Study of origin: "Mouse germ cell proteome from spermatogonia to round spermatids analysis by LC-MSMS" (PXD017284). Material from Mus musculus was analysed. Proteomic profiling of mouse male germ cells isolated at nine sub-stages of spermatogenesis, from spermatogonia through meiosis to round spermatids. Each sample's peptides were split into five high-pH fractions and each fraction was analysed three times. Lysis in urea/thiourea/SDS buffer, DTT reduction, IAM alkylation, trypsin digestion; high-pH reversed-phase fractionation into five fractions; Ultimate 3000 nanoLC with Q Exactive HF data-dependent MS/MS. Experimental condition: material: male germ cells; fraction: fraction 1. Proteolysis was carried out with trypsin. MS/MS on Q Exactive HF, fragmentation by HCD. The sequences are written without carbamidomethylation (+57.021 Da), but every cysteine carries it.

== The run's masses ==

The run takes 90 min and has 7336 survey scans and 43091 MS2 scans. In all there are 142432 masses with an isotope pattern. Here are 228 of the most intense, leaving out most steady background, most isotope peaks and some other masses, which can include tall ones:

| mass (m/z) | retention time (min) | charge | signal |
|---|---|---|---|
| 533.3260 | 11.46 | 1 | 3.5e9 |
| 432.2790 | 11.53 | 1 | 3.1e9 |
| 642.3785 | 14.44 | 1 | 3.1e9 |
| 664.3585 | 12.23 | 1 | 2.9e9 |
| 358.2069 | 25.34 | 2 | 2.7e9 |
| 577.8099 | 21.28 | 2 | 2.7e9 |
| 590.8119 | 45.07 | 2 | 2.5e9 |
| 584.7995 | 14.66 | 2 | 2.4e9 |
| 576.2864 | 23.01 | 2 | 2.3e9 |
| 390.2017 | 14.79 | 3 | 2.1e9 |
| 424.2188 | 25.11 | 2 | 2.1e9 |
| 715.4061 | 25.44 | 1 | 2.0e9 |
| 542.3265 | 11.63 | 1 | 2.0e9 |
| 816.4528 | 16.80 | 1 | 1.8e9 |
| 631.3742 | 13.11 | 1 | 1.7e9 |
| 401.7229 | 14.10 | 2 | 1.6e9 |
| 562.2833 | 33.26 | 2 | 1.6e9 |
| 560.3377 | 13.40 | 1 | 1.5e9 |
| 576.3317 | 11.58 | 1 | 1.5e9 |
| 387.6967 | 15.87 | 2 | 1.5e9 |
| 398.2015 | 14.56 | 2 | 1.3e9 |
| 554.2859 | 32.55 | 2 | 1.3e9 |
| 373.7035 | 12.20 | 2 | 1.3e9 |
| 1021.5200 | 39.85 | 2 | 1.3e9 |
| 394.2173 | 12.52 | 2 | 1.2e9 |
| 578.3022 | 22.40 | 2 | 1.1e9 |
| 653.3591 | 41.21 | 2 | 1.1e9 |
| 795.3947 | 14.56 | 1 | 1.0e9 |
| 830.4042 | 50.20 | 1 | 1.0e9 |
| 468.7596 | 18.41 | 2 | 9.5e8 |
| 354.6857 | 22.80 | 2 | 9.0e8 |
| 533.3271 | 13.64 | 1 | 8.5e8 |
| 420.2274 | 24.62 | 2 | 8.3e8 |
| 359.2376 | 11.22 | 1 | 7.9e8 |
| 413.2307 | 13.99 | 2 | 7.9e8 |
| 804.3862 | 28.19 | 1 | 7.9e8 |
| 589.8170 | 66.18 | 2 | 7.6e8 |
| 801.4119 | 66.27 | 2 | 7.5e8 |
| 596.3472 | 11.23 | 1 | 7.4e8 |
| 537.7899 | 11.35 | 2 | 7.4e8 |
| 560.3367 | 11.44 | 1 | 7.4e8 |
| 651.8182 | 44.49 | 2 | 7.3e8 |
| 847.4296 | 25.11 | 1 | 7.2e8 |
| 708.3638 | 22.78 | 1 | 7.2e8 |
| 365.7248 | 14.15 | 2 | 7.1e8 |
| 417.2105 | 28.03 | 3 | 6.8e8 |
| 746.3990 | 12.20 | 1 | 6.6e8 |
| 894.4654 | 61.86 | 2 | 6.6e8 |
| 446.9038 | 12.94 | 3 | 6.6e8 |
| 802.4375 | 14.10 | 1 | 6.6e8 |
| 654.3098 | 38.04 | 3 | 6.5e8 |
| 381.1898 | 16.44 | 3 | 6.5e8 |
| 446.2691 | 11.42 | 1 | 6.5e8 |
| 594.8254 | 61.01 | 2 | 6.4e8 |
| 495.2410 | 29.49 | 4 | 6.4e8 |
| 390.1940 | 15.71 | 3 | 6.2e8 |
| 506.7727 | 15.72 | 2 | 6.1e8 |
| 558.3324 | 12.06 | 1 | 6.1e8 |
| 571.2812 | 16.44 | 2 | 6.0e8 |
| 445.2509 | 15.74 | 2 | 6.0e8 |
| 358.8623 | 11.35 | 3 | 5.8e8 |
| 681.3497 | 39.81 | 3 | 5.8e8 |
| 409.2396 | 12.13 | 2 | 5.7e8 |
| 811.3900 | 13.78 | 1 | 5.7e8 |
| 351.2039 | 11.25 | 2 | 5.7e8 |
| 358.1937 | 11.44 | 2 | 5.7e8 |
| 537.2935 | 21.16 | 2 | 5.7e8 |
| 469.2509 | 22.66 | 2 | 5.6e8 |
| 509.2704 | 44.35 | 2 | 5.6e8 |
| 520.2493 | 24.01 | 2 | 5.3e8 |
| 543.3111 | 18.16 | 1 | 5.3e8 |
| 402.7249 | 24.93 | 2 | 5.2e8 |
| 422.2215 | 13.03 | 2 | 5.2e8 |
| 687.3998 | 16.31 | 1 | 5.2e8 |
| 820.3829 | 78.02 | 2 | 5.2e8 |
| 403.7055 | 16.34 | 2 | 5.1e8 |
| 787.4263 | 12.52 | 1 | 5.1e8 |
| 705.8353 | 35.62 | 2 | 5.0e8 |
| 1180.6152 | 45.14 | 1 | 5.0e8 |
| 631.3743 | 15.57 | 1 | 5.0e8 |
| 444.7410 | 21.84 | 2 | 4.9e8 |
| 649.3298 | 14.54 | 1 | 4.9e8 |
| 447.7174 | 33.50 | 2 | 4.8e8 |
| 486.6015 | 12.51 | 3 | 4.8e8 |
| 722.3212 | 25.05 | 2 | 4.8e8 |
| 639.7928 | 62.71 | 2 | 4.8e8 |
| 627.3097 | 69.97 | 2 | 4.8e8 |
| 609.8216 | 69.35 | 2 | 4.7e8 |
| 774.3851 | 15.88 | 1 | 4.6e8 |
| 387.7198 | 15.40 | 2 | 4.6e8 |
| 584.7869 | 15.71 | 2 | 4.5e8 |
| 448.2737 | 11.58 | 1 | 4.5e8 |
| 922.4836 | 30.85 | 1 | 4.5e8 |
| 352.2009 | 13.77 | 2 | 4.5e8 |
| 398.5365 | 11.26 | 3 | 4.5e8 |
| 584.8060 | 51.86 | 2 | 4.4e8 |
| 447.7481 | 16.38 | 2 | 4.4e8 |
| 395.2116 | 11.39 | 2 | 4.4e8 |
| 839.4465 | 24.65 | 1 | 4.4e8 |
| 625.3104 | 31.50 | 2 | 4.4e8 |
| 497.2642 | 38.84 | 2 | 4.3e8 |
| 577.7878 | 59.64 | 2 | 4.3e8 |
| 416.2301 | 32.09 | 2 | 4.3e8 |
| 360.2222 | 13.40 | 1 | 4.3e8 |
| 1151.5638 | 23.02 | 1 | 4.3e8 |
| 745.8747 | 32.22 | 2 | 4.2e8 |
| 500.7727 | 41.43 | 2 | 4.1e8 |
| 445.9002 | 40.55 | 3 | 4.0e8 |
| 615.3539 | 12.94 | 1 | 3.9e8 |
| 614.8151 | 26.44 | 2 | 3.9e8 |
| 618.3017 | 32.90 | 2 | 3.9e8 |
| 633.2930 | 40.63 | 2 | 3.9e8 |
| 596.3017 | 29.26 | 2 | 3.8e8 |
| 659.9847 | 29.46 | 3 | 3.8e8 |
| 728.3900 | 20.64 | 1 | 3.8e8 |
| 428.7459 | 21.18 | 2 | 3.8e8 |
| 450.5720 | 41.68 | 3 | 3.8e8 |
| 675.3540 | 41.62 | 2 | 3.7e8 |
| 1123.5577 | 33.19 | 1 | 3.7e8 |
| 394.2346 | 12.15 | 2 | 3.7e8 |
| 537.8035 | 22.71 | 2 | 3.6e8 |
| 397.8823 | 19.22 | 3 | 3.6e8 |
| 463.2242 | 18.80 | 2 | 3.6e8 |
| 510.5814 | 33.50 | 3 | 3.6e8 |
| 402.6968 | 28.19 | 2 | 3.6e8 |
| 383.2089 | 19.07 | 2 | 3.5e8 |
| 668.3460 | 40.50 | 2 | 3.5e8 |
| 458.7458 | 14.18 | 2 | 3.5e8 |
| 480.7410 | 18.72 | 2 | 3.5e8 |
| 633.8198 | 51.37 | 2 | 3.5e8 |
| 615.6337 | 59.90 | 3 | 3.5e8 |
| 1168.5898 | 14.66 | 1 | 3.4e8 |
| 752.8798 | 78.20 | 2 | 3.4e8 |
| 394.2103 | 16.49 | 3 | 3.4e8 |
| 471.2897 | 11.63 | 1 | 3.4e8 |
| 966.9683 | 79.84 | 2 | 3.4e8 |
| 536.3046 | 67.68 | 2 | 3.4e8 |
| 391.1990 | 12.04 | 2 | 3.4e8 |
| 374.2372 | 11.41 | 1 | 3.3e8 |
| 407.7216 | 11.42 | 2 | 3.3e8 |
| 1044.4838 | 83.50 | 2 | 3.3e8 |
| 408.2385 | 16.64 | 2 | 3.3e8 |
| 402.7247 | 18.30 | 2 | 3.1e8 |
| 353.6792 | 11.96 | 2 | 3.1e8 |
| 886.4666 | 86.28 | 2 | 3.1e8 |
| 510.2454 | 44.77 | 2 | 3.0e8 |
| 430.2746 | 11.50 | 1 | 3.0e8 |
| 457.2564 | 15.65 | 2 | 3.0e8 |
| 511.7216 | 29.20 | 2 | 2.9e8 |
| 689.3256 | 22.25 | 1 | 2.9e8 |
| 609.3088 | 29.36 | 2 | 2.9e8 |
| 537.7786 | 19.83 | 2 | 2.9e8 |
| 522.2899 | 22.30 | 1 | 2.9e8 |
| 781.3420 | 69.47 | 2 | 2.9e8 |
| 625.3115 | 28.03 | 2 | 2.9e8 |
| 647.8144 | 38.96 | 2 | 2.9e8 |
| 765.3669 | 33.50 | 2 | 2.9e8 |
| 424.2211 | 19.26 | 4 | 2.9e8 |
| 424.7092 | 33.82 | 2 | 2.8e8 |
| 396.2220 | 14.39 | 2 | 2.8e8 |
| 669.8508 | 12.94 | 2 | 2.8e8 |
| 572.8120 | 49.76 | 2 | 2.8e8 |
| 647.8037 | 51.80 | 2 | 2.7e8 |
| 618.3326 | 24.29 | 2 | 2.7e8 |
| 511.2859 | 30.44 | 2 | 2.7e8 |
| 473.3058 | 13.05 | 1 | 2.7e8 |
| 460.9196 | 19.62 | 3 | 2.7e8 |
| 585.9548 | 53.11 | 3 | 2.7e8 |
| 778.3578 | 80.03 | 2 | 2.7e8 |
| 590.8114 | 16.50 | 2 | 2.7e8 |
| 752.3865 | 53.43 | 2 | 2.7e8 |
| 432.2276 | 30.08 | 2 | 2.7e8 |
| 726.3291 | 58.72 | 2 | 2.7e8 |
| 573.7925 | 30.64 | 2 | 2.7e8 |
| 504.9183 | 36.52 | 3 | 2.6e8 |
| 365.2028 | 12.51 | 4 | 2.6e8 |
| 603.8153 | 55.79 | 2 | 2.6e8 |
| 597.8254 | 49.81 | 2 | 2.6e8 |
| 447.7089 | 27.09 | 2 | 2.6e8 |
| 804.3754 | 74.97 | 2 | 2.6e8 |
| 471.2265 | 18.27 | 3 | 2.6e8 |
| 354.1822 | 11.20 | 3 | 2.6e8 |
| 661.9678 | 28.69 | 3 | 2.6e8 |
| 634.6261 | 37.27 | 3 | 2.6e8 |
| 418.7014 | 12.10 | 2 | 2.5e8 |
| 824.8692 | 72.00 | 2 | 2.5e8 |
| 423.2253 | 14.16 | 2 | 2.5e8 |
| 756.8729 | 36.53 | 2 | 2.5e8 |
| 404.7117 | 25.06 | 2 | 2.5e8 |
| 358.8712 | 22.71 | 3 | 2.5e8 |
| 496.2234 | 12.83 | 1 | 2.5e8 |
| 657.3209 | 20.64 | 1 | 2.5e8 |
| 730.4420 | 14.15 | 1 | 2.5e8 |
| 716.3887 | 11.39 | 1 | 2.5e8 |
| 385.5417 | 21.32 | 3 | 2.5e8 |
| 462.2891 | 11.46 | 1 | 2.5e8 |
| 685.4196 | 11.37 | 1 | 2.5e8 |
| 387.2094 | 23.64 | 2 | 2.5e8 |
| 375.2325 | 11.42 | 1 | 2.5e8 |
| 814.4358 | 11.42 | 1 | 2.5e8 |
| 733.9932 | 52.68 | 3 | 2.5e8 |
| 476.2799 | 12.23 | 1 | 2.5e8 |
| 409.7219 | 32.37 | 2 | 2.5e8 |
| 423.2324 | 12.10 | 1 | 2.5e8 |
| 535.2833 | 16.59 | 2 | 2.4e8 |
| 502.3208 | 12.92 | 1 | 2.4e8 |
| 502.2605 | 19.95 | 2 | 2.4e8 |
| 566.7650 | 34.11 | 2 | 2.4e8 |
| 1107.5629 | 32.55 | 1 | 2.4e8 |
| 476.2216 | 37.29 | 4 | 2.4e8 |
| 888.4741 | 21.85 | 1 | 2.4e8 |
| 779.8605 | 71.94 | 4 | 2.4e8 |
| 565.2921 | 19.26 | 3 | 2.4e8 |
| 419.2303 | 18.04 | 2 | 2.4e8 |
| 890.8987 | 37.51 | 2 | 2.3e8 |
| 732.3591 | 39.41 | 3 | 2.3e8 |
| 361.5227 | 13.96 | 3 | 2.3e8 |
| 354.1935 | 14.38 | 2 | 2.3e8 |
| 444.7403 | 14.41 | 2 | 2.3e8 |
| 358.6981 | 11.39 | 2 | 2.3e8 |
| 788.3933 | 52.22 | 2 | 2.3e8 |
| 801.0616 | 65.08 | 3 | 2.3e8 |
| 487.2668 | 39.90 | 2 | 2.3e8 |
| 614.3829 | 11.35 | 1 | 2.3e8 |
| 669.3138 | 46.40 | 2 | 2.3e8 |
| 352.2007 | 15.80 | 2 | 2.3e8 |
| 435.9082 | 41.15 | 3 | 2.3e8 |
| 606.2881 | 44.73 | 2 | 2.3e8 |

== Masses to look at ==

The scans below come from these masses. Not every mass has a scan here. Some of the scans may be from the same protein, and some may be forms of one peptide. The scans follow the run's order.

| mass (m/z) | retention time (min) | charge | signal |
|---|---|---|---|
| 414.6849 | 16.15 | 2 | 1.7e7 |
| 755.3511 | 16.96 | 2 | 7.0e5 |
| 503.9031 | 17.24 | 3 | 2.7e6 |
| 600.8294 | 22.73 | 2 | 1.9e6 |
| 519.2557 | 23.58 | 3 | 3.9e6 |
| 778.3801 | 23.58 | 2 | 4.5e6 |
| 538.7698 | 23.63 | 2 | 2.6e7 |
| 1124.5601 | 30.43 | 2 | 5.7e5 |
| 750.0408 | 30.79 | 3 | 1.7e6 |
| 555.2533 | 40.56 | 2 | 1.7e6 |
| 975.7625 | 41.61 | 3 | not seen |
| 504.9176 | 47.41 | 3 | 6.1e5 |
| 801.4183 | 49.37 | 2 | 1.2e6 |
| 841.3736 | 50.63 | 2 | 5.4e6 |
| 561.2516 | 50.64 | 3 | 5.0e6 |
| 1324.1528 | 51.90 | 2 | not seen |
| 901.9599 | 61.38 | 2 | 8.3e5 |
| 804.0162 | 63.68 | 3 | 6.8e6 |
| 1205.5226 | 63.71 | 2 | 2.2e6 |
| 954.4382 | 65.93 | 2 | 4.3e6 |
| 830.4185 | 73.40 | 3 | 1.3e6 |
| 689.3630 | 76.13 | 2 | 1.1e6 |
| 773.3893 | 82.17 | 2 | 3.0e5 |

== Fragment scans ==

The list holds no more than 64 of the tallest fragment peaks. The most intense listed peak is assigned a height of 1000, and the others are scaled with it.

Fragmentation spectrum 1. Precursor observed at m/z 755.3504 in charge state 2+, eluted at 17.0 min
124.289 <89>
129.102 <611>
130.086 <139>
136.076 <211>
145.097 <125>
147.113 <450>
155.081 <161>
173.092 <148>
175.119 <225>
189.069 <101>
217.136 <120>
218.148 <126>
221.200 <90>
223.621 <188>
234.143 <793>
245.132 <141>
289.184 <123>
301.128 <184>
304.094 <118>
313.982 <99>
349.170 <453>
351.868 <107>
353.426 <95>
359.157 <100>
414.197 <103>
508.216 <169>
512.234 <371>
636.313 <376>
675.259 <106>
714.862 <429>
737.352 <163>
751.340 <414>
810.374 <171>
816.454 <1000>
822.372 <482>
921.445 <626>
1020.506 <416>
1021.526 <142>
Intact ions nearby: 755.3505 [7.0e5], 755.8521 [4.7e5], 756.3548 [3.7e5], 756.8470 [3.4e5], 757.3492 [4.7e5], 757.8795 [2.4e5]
Ions assigned: y1+ +K (147.113), y2+ +S (234.143), y4+ +NC (508.216), y5+ +K (636.313), y6+ +D (751.340), y7+ +A (822.372), y8+ +V (921.445), y9+ +V (1020.506), b2+ +AT (173.092), b4+ +EG (359.157), y1-H2O+ (129.102), y1-NH3+ (130.086), b2-H2O+ (155.081), a2+ (145.097), internal GM (189.069)
Top hit: ATEGMVVADKNCSK (0.99)

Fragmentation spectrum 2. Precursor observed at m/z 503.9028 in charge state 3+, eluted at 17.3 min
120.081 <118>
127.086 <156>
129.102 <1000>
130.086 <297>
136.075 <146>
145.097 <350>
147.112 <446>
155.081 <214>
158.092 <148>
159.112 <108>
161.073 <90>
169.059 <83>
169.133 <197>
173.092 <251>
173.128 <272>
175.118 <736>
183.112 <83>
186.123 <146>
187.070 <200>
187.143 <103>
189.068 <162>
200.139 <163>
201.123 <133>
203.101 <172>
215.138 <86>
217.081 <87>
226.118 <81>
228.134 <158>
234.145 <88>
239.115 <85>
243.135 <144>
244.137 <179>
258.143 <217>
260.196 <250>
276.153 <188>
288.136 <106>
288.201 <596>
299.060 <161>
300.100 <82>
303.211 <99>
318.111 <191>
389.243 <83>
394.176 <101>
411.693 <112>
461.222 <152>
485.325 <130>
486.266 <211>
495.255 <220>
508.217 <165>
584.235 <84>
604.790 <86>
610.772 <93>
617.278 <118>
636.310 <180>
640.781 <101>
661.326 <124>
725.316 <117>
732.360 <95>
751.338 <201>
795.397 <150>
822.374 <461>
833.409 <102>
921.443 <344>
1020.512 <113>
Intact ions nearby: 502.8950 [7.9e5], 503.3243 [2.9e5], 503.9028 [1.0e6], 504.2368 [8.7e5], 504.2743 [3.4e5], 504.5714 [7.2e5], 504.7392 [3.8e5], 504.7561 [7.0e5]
The same neutral mass as scan 1, at another charge and at about the same time. The peaks in common include scan 1's y1+, y2+, y4+, y5+, y6+, y7+, y8+ and y9+.
Ions assigned: y1+ +K (147.112), y2+ +S (234.145), y3+ +C (394.176), y4+ +N (508.217), y5+ +K (636.310), y6+ +D (751.338), y7+ +A (822.374), y7++ (411.693), y8+ +V (921.443), y8++ (461.222), y9+ +V (1020.512), y11++ +GM (604.790), b2+ +AT (173.092), y1-H2O+ (129.102), y1-NH3+ (130.086), b2-H2O+ (155.081), a2+ (145.097), internal GMV (288.136), internal EGM-H2O (300.100), internal EGM (318.111)
Top hit: ATEGMVVADKNCSK (0.99)

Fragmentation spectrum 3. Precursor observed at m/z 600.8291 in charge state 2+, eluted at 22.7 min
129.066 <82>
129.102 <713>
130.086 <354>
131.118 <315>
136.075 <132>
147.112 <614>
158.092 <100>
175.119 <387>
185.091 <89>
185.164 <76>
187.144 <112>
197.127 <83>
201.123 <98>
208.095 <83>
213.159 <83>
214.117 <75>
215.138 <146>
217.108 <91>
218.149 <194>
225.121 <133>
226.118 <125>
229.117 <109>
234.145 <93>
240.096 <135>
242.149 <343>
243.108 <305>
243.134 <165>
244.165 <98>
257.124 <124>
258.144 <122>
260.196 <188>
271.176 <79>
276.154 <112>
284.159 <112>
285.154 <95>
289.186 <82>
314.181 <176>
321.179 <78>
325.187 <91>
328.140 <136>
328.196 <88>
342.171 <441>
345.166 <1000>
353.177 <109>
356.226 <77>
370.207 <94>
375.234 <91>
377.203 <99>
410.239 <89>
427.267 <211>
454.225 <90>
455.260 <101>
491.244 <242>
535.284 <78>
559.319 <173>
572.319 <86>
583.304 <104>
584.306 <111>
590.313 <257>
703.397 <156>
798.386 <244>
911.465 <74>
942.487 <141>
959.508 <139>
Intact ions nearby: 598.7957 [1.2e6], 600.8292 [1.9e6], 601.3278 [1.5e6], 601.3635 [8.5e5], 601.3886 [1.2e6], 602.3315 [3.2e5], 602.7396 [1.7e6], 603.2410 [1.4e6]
Ions assigned: y1+ +K (147.112), y2+ +E (276.154), y3+ +T (377.203), y4+ +N (491.244), y5+ +V (590.313), y6+ +I (703.397), y8+ +QQ (959.508), b2+ +LQ (242.149), b3+ +Q (370.207), y1-H2O+ (129.102), y1-NH3+ (130.086), y2-H2O+ (258.144), y8-NH3+ (942.487), y9-H2O++ (535.284), b2-NH3+ (225.121), b3-NH3+ (353.177), internal QIVN (455.260)
Top hit: LQQQIVNTEK (0.99)

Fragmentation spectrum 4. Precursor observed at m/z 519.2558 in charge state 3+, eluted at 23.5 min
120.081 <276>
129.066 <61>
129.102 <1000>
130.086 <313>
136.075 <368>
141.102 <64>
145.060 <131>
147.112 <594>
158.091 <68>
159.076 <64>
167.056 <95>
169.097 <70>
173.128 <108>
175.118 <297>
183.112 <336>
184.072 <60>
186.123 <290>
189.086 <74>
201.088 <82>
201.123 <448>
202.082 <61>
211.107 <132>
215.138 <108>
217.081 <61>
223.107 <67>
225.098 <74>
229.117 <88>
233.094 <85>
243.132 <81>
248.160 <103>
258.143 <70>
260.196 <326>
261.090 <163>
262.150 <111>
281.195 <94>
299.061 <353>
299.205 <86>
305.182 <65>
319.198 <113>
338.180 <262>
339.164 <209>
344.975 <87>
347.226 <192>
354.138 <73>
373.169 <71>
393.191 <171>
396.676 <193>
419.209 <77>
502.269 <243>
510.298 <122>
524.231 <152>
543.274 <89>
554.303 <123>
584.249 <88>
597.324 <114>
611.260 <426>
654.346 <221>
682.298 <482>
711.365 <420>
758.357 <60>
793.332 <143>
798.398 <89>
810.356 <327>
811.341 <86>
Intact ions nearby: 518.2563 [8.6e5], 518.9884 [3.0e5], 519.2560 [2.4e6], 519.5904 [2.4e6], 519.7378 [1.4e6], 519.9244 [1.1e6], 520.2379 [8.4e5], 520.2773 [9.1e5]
Ions assigned: y1+ +K (147.112), y2+ +I (260.196), y3+ +S (347.226), y4+ +Y (510.298), y5+ +S (597.324), y6+ +G (654.346), y7+ +G (711.365), y8+ +S (798.398), b2+ +GK (186.123), b3+ +I (299.205), b5+ +ED (543.274), b8+ +TGG (758.357), y1-H2O+ (129.102), y1-NH3+ (130.086), y9-H2O++ (419.209), b2-NH3+ (169.097), b3-H2O+ (281.195), b3-H2O++ (141.102), internal GGS-H2O (184.072), internal GGS (202.082), Imm-Y (136.075)
Top hit: GKIEDTGGSGGSYSIK (0.99)

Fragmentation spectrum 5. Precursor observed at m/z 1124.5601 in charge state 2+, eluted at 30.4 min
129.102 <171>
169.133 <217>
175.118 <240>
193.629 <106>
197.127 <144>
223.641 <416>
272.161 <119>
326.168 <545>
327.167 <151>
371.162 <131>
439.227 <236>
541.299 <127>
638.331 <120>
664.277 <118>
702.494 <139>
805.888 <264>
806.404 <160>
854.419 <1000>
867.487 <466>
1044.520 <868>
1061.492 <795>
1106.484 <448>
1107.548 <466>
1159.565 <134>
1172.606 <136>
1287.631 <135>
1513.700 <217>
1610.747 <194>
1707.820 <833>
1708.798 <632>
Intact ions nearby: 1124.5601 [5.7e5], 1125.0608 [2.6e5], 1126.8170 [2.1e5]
Ions assigned: y1+ +R (175.118), y11+ (1159.565), y12+ +Q (1287.631), y14+ +PE (1513.700), y15+ +P (1610.747), y15++ (805.888), y16+ +P (1707.820), y16++ (854.419), b5+ (541.299), internal PVE (326.168)
Top hit: SKPVEPPPEQN[+0.9840]GSIVSQPNSR (0.45) or SKPVEPPPEQNGSIVSQPN[+0.9840]SR (0.10)

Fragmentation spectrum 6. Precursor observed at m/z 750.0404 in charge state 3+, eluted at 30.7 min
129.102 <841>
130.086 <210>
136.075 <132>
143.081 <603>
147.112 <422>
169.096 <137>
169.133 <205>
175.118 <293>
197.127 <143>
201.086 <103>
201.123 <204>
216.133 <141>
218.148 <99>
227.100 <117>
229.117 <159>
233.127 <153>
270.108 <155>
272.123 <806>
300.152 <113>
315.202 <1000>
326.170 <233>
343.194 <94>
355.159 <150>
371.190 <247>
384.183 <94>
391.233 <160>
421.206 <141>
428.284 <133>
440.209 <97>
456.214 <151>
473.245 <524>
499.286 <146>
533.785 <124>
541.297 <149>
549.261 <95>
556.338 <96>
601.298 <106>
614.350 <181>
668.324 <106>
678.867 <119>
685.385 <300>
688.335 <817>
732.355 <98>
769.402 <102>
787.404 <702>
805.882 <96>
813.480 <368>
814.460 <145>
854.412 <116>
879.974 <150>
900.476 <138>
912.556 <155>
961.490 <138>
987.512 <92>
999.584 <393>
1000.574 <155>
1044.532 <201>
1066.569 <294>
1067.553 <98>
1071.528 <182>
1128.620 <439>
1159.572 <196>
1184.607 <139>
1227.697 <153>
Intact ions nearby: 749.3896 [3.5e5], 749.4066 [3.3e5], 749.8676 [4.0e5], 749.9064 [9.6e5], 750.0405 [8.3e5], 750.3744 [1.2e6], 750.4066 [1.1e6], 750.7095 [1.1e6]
Ions assigned: y1+ +R (175.118), y4+ +PNS (473.245), y5+ +Q (601.298), y6+ +S (688.335), y7+ +V (787.404), y8+ +I (900.476), y9+ +S (987.512), y10+ +G (1044.532), y11+ +N[+0.9840] (1159.572), y15++ (805.882), y16++ +P (854.412), b2+ +SK (216.133), b5+ +PVE (541.297), b9+ (961.490), y4-NH3+ (456.214), y7-H2O+ (769.402), b8-H2O+ (814.460), b10-H2O+ (1071.528), internal PVE (326.170), internal PEQ (355.159), internal EPPP (421.206), internal PPPEQ (549.261)
Top hit: SKPVEPPPEQN[+0.9840]GSIVSQPNSR (0.99)

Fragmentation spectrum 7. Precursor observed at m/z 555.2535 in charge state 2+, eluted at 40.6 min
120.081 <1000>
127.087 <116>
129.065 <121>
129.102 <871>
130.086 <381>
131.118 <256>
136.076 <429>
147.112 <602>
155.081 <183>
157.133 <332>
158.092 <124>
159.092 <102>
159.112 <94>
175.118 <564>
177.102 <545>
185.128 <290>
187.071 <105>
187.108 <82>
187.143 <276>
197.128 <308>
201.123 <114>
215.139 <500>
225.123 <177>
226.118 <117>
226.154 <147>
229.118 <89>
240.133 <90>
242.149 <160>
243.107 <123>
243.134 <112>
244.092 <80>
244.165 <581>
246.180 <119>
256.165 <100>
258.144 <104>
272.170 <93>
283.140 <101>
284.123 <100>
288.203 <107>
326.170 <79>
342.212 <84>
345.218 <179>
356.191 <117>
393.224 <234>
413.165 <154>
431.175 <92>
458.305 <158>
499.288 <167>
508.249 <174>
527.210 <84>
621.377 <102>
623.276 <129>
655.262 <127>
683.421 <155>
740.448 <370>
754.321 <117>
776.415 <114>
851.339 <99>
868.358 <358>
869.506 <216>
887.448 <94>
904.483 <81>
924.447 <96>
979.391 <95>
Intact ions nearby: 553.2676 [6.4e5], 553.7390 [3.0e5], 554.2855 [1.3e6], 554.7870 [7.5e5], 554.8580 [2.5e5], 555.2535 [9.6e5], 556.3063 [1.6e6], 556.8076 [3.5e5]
Ions assigned: y1+ +R (175.118), y3+ +AF (393.224), y4+ +D (508.249), y5+ +D (623.276), y6+ +M (754.321), y7+ +N (868.358), b2+ +LQ (242.149), b3+ +N (356.191), y1-NH3+ (158.092), y7-NH3+ (851.339), y8-NH3+ (979.391), b2-NH3+ (225.123), Imm-F (120.081)
Top hit: LQNMDDAFR (0.99)

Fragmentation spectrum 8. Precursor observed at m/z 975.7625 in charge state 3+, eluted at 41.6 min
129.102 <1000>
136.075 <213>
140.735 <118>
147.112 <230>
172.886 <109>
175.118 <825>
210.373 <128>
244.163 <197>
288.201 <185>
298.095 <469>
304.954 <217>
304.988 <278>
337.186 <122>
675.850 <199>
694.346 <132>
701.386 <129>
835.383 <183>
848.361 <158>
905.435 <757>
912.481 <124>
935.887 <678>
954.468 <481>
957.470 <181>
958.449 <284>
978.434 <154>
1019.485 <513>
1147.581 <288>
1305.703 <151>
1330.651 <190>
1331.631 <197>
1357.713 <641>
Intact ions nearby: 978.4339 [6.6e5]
Ions assigned: -
Top hit: none found

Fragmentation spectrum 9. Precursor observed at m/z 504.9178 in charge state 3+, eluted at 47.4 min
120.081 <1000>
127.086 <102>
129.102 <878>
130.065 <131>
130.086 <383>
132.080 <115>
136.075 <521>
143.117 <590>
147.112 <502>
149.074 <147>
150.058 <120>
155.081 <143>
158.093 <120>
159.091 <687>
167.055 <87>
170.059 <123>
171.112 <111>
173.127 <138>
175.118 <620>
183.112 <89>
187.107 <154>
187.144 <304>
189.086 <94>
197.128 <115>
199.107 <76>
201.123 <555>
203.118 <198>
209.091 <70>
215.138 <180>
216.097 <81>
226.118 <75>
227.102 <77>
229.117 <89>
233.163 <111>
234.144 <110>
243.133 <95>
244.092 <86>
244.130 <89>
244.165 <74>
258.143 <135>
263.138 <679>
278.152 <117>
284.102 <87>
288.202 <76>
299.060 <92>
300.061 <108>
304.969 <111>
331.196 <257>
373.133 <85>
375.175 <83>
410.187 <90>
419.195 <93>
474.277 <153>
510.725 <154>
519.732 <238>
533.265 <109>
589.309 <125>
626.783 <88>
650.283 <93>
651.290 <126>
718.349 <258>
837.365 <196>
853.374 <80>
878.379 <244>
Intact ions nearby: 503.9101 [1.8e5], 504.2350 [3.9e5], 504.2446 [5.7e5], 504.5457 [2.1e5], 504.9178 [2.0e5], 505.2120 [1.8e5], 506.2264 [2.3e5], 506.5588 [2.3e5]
Ions assigned: -
Top hit: not identified

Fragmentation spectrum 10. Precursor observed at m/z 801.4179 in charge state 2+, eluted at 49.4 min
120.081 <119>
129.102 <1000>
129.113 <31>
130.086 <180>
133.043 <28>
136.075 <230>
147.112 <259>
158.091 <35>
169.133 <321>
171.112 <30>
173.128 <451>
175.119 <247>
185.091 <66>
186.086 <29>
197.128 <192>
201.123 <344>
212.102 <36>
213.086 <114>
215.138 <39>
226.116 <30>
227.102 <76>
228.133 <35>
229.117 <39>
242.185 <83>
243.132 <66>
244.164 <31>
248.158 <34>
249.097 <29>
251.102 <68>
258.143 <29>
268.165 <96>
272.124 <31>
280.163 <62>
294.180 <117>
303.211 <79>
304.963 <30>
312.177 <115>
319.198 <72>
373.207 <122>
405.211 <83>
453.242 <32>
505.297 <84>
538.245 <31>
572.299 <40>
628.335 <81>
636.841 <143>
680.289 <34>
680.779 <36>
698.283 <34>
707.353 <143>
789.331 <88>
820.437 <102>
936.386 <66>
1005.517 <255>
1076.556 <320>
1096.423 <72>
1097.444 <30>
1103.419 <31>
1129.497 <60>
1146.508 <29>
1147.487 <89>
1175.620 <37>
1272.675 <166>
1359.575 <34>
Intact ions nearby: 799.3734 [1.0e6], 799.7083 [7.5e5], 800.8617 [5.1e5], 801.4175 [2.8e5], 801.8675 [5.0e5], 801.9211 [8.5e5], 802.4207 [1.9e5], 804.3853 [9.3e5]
Ions assigned: y1+ +K (147.112), y2+ +T (248.158), y3+ +A (319.198), y5+ +SV (505.297), y7+ +SN[+0.9840] (707.353), y8+ +L (820.437), y10+ +GQ (1005.517), y11+ +A (1076.556), y12+ +V (1175.620), y13+ +P (1272.675), y13++ (636.841), b2+ +SL (201.123), y1-H2O+ (129.102), y1-NH3+ (130.086), a2+ (173.128), internal VAG (228.133), internal SVA (258.143), internal PVA (268.165), internal PVAGQ (453.242)
Top hit: SLEPVAGQLSN[+0.9840]SVATK (0.98)

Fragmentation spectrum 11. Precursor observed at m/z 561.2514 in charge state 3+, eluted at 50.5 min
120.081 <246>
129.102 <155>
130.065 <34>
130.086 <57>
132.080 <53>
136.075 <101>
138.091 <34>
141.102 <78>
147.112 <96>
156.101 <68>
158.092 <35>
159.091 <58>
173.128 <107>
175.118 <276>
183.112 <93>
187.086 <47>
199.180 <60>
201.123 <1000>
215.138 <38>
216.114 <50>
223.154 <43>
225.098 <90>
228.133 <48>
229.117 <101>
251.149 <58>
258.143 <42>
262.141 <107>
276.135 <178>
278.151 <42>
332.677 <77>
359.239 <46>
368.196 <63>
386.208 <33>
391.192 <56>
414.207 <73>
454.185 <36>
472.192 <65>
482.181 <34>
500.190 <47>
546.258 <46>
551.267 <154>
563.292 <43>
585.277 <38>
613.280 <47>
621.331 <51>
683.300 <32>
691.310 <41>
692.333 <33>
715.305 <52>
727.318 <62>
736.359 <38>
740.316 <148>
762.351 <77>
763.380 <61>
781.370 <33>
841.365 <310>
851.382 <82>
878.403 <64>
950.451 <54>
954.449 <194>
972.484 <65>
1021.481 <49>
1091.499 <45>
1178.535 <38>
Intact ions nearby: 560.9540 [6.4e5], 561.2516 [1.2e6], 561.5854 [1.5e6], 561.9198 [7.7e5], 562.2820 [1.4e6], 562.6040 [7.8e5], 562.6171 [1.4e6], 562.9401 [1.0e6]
Ions assigned: y1+ +R (175.118), y3+ +TD (391.192), y5+ +YE (683.300), y6+ +G (740.316), y7+ +T (841.365), y8+ +L (954.449), y9+ +H (1091.499), y9++ (546.258), y10+ +S (1178.535), y13++ +GSM (727.318), b2+ +DL (229.117), y1-NH3+ (158.092), a2+ (201.123), a3+ (258.143), internal LT (215.138), internal HL-CO (223.154), internal SH (225.098), internal HL (251.149), Imm-Y (136.075)
Top hit: DLGSMSHLTGYETDR (0.99)

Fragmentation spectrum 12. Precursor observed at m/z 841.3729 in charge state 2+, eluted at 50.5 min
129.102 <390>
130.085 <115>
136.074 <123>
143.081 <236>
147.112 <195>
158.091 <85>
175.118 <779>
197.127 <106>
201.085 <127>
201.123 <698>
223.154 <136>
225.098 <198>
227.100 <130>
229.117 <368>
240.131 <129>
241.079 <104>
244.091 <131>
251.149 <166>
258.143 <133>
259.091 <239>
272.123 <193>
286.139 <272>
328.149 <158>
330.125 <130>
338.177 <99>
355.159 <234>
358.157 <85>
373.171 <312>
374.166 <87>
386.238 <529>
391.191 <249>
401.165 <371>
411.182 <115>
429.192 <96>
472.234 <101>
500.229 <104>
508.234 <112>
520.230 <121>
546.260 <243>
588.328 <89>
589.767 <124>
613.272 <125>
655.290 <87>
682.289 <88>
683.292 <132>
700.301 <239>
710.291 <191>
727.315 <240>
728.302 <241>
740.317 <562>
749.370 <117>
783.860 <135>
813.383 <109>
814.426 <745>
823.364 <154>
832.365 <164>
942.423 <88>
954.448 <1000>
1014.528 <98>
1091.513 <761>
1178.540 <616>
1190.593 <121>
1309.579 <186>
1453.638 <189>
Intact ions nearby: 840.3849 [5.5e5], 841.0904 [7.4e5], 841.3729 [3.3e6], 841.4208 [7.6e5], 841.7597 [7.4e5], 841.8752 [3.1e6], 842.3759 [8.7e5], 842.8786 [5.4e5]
The same neutral mass as scan 11, at another charge and at about the same time. The peaks in common include scan 11's y3+, y5+, y6+, y8+, y9+, y9++, y10+ and y13++.
Ions assigned: y1+ +R (175.118), y3+ +TD (391.191), y4+ +E (520.230), y5+ +Y (683.292), y6+ +G (740.317), y8+ +LT (954.448), y9+ +H (1091.513), y9++ (546.260), y10+ +S (1178.540), y10++ (589.767), y11+ +M (1309.579), y11++ (655.290), y13+ +GS (1453.638), y13++ (727.315), y14++ +L (783.860), b2+ +DL (229.117), b3+ +G (286.139), b4+ +S (373.171), b7+ +MSH (728.302), b9+ +LT (942.423), b10++ +G (500.229), y1-NH3+ (158.091), y3-NH3+ (374.166), b4-H2O+ (355.159), b7-H2O+ (710.291), b8-H2O+ (823.364), a2+ (201.123), a3+ (258.143), a7+ (700.301), parent-H2O++ (832.365), internal HL-CO (223.154), internal SH (225.098), internal HL (251.149), Imm-Y (136.074)
Top hit: DLGSMSHLTGYETDR (0.99)

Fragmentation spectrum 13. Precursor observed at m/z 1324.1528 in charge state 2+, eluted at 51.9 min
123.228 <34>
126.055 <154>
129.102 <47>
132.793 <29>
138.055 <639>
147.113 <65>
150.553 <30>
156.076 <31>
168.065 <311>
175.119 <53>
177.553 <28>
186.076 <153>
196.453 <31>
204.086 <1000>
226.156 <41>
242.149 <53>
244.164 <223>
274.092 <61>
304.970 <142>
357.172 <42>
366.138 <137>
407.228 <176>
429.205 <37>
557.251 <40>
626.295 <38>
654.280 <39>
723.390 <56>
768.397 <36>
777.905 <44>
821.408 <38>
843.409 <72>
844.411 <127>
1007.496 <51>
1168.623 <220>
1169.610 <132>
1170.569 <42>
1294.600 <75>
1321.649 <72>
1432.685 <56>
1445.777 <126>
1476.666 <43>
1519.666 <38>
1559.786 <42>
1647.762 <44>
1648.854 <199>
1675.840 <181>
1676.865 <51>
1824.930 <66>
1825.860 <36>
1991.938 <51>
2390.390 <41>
Ions assigned: y1+ +K (147.113), y2+ +P (244.164), y3+ +Y (407.228), y12+ (1321.649), y15+ +PKE (1675.840), b2+ +LQ (242.149), b3+ +D (357.172), b5+ +AE (557.251), y1-H2O+ (129.102), y13-H2O+ (1432.685)
Top hit: LQDAELDSVPKEPSSTVNTEVYPK with an M+1 precursor (0.90)

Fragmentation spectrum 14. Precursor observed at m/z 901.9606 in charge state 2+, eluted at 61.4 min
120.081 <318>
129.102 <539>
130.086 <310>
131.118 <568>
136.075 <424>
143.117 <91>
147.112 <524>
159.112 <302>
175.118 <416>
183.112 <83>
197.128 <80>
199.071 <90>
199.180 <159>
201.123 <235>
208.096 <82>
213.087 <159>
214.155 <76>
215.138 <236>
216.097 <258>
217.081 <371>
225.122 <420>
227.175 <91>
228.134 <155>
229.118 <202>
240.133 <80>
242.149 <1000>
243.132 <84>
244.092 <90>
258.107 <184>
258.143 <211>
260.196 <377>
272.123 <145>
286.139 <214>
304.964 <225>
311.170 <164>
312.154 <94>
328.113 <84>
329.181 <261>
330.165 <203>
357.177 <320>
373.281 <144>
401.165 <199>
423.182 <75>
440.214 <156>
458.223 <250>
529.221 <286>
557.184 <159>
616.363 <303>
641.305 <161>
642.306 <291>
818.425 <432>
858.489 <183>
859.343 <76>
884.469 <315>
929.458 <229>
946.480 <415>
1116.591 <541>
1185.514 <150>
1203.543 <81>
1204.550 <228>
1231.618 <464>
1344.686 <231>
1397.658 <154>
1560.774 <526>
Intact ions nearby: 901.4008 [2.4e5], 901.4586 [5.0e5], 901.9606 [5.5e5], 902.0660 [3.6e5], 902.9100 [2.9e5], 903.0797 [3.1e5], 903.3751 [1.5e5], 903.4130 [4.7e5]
Ions assigned: y1+ +K (147.112), y2+ +L (260.196), y3+ +I (373.281), y5+ +NE (616.363), y7+ +SD (818.425), y8+ +Q (946.480), y10+ +GL (1116.591), y11+ +D (1231.618), y12+ +L (1344.686), y14+ +SE (1560.774), b2+ +IQ (242.149), b3+ +S (329.181), b4+ +E (458.223), y1-H2O+ (129.102), y1-NH3+ (130.086), y8-NH3+ (929.458), b2-NH3+ (225.122), b3-H2O+ (311.170), b3-NH3+ (312.154), b4-H2O+ (440.214), a2+ (214.155), internal SE-H2O (199.071), internal IL-CO (199.180), internal LD-CO (201.123), internal EL-CO (215.138), internal QS (216.097), internal SE (217.081), internal IL (227.175), internal LD (229.118), internal EL (243.132), internal NE (244.092), internal LDG (286.139), internal SEL (330.165), internal NEI (357.177)
Top hit: IQSELDGLQSDNEILK with an M+1 precursor (0.99)

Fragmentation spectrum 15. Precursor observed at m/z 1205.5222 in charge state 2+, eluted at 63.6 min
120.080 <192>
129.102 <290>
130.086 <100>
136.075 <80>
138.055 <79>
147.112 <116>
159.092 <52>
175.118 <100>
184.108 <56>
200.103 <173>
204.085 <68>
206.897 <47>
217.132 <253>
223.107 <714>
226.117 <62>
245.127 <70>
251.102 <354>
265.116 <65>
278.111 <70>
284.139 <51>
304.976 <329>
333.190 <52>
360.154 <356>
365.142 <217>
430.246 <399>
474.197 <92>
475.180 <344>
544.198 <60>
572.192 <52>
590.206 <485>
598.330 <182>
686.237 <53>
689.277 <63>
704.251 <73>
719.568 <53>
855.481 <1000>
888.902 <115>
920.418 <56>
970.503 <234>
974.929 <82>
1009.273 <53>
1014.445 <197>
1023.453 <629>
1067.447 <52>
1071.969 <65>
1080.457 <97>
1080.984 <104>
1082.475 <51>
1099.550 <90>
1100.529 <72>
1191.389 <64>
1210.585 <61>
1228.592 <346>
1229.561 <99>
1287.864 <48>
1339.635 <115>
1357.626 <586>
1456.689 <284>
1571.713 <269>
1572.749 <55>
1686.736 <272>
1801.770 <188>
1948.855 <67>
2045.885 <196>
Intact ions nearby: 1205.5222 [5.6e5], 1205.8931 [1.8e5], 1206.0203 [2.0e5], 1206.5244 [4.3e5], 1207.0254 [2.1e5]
Ions assigned: y1+ +K (147.112), y2+ +W (333.190), y3+ +P (430.246), y5+ +PA (598.330), y7+ +TR (855.481), y8+ +D (970.503), y9+ +E (1099.550), y10+ +E (1228.592), y11+ +E (1357.626), y12+ +V (1456.689), y13+ +D (1571.713), y14+ +D (1686.736), y15+ +D (1801.770), y16+ +F (1948.855), y16++ (974.929), y17+ +P (2045.885), y17++ (1023.453), y18++ +N (1080.457), b2+ +SY (251.102), b3+ +N (365.142), y1-H2O+ (129.102), y1-NH3+ (130.086), y10-H2O+ (1210.585), y11-H2O+ (1339.635), y17-H2O++ (1014.445), y18-NH3++ (1071.969), a2+ (223.107), internal PF-CO (217.132), internal PF (245.127), internal YN (278.111), internal PW (284.139), internal PFD (360.154), internal NPFD (474.197), internal PFDD (475.180), internal PFDDD (590.206), internal PFDDDV (689.277), Imm-F (120.080), Imm-Y (136.075), Imm-W (159.092)
Top hit: SYNPFDDDVEEEDTRPAPWK (0.99)

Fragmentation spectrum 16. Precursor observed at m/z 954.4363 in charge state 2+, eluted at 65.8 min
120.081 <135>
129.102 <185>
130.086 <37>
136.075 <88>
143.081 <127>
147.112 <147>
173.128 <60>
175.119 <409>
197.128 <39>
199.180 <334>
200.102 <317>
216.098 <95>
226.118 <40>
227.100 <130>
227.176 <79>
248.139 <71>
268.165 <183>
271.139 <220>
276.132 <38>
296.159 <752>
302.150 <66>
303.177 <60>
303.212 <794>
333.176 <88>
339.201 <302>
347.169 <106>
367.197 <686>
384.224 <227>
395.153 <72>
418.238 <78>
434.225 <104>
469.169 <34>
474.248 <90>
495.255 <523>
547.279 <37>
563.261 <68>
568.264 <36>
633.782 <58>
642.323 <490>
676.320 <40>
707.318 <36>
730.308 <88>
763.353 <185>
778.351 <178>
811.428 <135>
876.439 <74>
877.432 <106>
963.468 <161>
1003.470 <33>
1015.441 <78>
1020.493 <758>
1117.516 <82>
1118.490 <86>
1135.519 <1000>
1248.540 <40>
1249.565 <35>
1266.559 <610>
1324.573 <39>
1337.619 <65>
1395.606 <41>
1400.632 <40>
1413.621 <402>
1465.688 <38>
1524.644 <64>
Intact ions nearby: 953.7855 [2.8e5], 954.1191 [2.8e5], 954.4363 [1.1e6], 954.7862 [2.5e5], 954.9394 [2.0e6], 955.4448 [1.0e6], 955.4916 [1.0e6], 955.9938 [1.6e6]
Ions assigned: y1+ +R (175.119), y3+ +GD (347.169), y8+ (730.308), y11+ +GLD (1015.441), y15+ (1400.632), b4+ (395.153)
Top hit: [-17.0265]-QGPELGSQLGLDGGPGDGDR (0.90)

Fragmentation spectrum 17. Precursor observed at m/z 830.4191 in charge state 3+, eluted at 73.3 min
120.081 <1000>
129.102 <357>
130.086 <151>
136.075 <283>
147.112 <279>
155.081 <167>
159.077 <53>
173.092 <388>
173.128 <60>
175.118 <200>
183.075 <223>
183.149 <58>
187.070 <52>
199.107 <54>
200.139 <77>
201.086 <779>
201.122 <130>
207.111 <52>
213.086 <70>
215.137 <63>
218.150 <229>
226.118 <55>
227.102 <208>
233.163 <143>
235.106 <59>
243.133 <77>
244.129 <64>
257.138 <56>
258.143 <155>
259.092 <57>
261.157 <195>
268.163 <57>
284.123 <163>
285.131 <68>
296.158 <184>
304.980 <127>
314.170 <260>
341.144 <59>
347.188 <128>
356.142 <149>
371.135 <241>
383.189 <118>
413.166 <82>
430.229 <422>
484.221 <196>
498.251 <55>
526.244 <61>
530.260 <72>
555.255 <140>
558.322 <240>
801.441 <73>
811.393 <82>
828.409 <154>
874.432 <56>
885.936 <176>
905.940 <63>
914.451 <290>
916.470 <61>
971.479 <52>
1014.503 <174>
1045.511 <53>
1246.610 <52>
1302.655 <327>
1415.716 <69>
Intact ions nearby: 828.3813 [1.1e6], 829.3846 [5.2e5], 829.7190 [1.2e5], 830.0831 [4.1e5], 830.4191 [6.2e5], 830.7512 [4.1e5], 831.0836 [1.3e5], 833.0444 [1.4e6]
Ions assigned: y1+ +K (147.112), y2+ +A (218.150), y4+ +PD (430.229), y5+ +K (558.322), y7+ +KD (801.441), y8+ +D (916.470), y9+ +E (1045.511), y12+ +GSL (1302.655), y13+ +L (1415.716), y16++ +PEE (885.936), y17++ +G (914.451), y19++ +SL (1014.503), b2+ +EA (201.086), b3+ +L (314.170), y1-H2O+ (129.102), y1-NH3+ (130.086), y2-H2O+ (200.139), y2-NH3+ (201.122), y15-H2O++ (828.409), y17-NH3++ (905.940), b2-H2O+ (183.075), b3-H2O+ (296.158), b5-H2O+ (530.260), a2+ (173.092), internal GP (155.081), internal DA-CO (159.077), internal DA (187.070), internal PE-CO (199.107), internal FS-CO (207.111), internal PD (213.086), internal EL-CO (215.137), internal PE (227.102), internal LF-CO (233.163), internal FS (235.106), internal EL (243.133), internal DK (244.129), internal SLG (258.143), internal EE (259.092), internal LF (261.157), internal LGP (268.163), internal GPE (284.123), internal PEE (356.142), internal GPEE (413.166), Imm-F (120.081)
Top hit: EALFSLGPEELGSLEDKDKPDAK with an M+1 precursor (0.99)

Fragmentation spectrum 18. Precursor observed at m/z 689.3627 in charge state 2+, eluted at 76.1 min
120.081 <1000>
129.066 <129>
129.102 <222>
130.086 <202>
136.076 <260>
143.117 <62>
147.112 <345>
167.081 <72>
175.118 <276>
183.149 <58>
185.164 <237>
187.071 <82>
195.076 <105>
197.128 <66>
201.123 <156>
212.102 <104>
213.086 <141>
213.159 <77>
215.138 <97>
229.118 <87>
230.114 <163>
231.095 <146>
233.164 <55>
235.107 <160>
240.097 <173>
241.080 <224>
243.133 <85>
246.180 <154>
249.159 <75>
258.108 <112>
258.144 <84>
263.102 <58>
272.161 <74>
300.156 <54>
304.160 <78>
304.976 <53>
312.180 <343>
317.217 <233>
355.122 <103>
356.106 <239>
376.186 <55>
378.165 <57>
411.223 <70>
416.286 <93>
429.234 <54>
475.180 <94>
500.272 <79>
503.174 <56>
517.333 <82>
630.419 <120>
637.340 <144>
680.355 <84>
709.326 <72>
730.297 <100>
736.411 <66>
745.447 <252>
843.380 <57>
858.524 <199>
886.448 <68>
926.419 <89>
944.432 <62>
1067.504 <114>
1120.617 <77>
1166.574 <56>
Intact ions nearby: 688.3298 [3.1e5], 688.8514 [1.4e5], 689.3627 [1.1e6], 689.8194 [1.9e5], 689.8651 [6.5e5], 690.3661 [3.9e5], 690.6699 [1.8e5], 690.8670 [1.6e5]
Ions assigned: y1+ +K (147.112), y2+ +V (246.180), y3+ +A (317.217), y4+ +V (416.286), y5+ +T (517.333), y6+ +L (630.419), y7+ +D (745.447), y8+ +L (858.524), y10+ +DF (1120.617), b2+ +QE (258.108), y1-H2O+ (129.102), y1-NH3+ (130.086), b2-H2O+ (240.097), b2-NH3+ (241.080), b3-H2O+ (355.122), b3-NH3+ (356.106), b4-NH3+ (503.174), b6-H2O+ (730.297), b7-H2O+ (843.380), b8-H2O+ (944.432), a2+ (230.114), parent-H2O++ (680.355), internal LT-H2O (197.128), internal TV (201.123), internal LT (215.138), internal LD (229.118), internal DF-CO (235.107), internal DF (263.102), internal TVA (272.161), internal DFL (376.186), internal DLTV (429.234), Imm-F (120.081)
Top hit: QEDFLDLTVAVK (0.99)
Probable co-eluting peptide: IVGELEQMVSEDVPLDHR, charge 3, m/z 689.34; its peaks: y1+ (175.118), b2+ (213.159), y5+ (637.340), y6+ (736.411), y9+ (1067.504), y10+ (1166.574)

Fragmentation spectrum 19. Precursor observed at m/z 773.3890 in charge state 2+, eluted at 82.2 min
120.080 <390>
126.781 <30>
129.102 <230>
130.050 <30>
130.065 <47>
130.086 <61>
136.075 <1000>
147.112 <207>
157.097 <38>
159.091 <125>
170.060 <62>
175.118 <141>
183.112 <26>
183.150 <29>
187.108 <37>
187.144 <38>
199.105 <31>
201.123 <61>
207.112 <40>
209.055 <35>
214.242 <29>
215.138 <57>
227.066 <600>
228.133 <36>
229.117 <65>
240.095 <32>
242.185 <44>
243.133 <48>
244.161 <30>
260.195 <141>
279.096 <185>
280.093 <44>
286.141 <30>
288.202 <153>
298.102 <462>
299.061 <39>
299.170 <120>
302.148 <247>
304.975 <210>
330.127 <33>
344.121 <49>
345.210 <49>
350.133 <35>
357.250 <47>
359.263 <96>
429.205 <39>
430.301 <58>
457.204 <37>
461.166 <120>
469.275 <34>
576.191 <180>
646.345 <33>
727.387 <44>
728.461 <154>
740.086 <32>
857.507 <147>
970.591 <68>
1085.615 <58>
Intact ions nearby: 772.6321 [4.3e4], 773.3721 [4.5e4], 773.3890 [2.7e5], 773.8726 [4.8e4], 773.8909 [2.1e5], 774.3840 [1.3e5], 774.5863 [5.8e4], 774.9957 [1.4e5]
Ions assigned: y1+ +K (147.112), y2+ +L (260.195), y3+ +V (359.263), y4+ +A (430.301), y7+ +ANL (728.461), y8+ +E (857.507), y9+ +L (970.591), y10+ +D (1085.615), b2+ +EN[-17.0265] (227.066), b3+ +A (298.102), b4+ +Y (461.166), b5+ +D (576.191), y1-H2O+ (129.102), y1-NH3+ (130.086), y2-H2O+ (242.185), b2-H2O+ (209.055), b3-H2O+ (280.093), internal DL-CO (201.123), internal LE-CO (215.138), internal NL (228.133), internal DL (229.117), internal LE (243.133), internal YD (279.096), internal ANL (299.170), internal AYD (350.133), Imm-Y (136.075)
Top hit: EN[-17.0265]AYDLEANLAVLK (0.75)

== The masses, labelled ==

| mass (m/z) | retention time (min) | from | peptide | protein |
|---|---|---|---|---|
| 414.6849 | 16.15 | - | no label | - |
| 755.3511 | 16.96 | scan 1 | ATEGMVVADKNCSK | Psmb7 |
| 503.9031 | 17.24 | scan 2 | ATEGMVVADKNCSK | Psmb7 |
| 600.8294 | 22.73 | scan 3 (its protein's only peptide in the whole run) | LQQQIVNTEK | Cep83 (rests on one peptide) |
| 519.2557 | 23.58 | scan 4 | GKIEDTGGSGGSYSIK | Becn1 |
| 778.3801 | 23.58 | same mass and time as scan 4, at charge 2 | GKIEDTGGSGGSYSIK | Becn1 |
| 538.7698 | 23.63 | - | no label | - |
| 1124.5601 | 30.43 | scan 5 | SKPVEPPPEQN[+0.9840]GSIVSQPNSR (only a guess) | Snap29, if the peptide is right |
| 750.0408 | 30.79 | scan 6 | SKPVEPPPEQN[+0.9840]GSIVSQPNSR | Snap29 |
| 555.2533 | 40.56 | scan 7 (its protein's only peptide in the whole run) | LQNMDDAFR | Lrrcc1 (rests on one peptide) |
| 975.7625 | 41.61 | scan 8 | no label | - |
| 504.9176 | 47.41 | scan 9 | no label | - |
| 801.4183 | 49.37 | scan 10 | SLEPVAGQLSN[+0.9840]SVATK | Edc4 |
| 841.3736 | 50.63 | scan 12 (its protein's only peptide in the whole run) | DLGSMSHLTGYETDR | Coq6 (rests on one peptide) |
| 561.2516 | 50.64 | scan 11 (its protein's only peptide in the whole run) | DLGSMSHLTGYETDR | Coq6 (rests on one peptide) |
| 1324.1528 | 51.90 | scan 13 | LQDAELDSVPKEPSSTVNTEVYPK with an M+1 precursor | Snap29 |
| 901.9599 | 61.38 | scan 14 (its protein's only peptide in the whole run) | IQSELDGLQSDNEILK with an M+1 precursor | Cep83 (rests on one peptide) |
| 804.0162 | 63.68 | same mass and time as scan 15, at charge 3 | SYNPFDDDVEEEDTRPAPWK | Snap29 |
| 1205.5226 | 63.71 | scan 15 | SYNPFDDDVEEEDTRPAPWK | Snap29 |
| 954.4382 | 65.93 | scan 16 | [-17.0265]-QGPELGSQLGLDGGPGDGDR | Edc4 |
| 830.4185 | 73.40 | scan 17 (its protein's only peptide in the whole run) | EALFSLGPEELGSLEDKDKPDAK with an M+1 precursor | Usp40 (rests on one peptide) |
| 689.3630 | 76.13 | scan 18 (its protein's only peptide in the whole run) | QEDFLDLTVAVK | Usp40 (rests on one peptide) |
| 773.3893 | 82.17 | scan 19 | EN[-17.0265]AYDLEANLAVLK (uncertain) | Eif3k, if the peptide is right |

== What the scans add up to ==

- Scans 3 and 14: 2 peptides of Centrosomal protein of 83 kDa (Cep83, Q9D5R3). These scans cover residues 335-350 and 442-451 of its 692 residues.
- Scans 6, 13 and 15: 3 peptides of Synaptosomal-associated protein 29 (Snap29, Q9ERB0). These scans cover residues 7-26, 125-145 and 170-193 of its 260 residues. Scan 5 may belong here too.
- Scans 10 and 16: 2 peptides of Enhancer of mRNA-decapping protein 4 (Edc4, Q3UJB9). These scans cover residues 790-809 and 1063-1078 of its 1406 residues.
- Scans 17 and 18: 2 peptides of Ubiquitin carboxyl-terminal hydrolase 40 (Usp40, Q8BWR4). These scans cover residues 67-89 and 182-193 of its 1235 residues.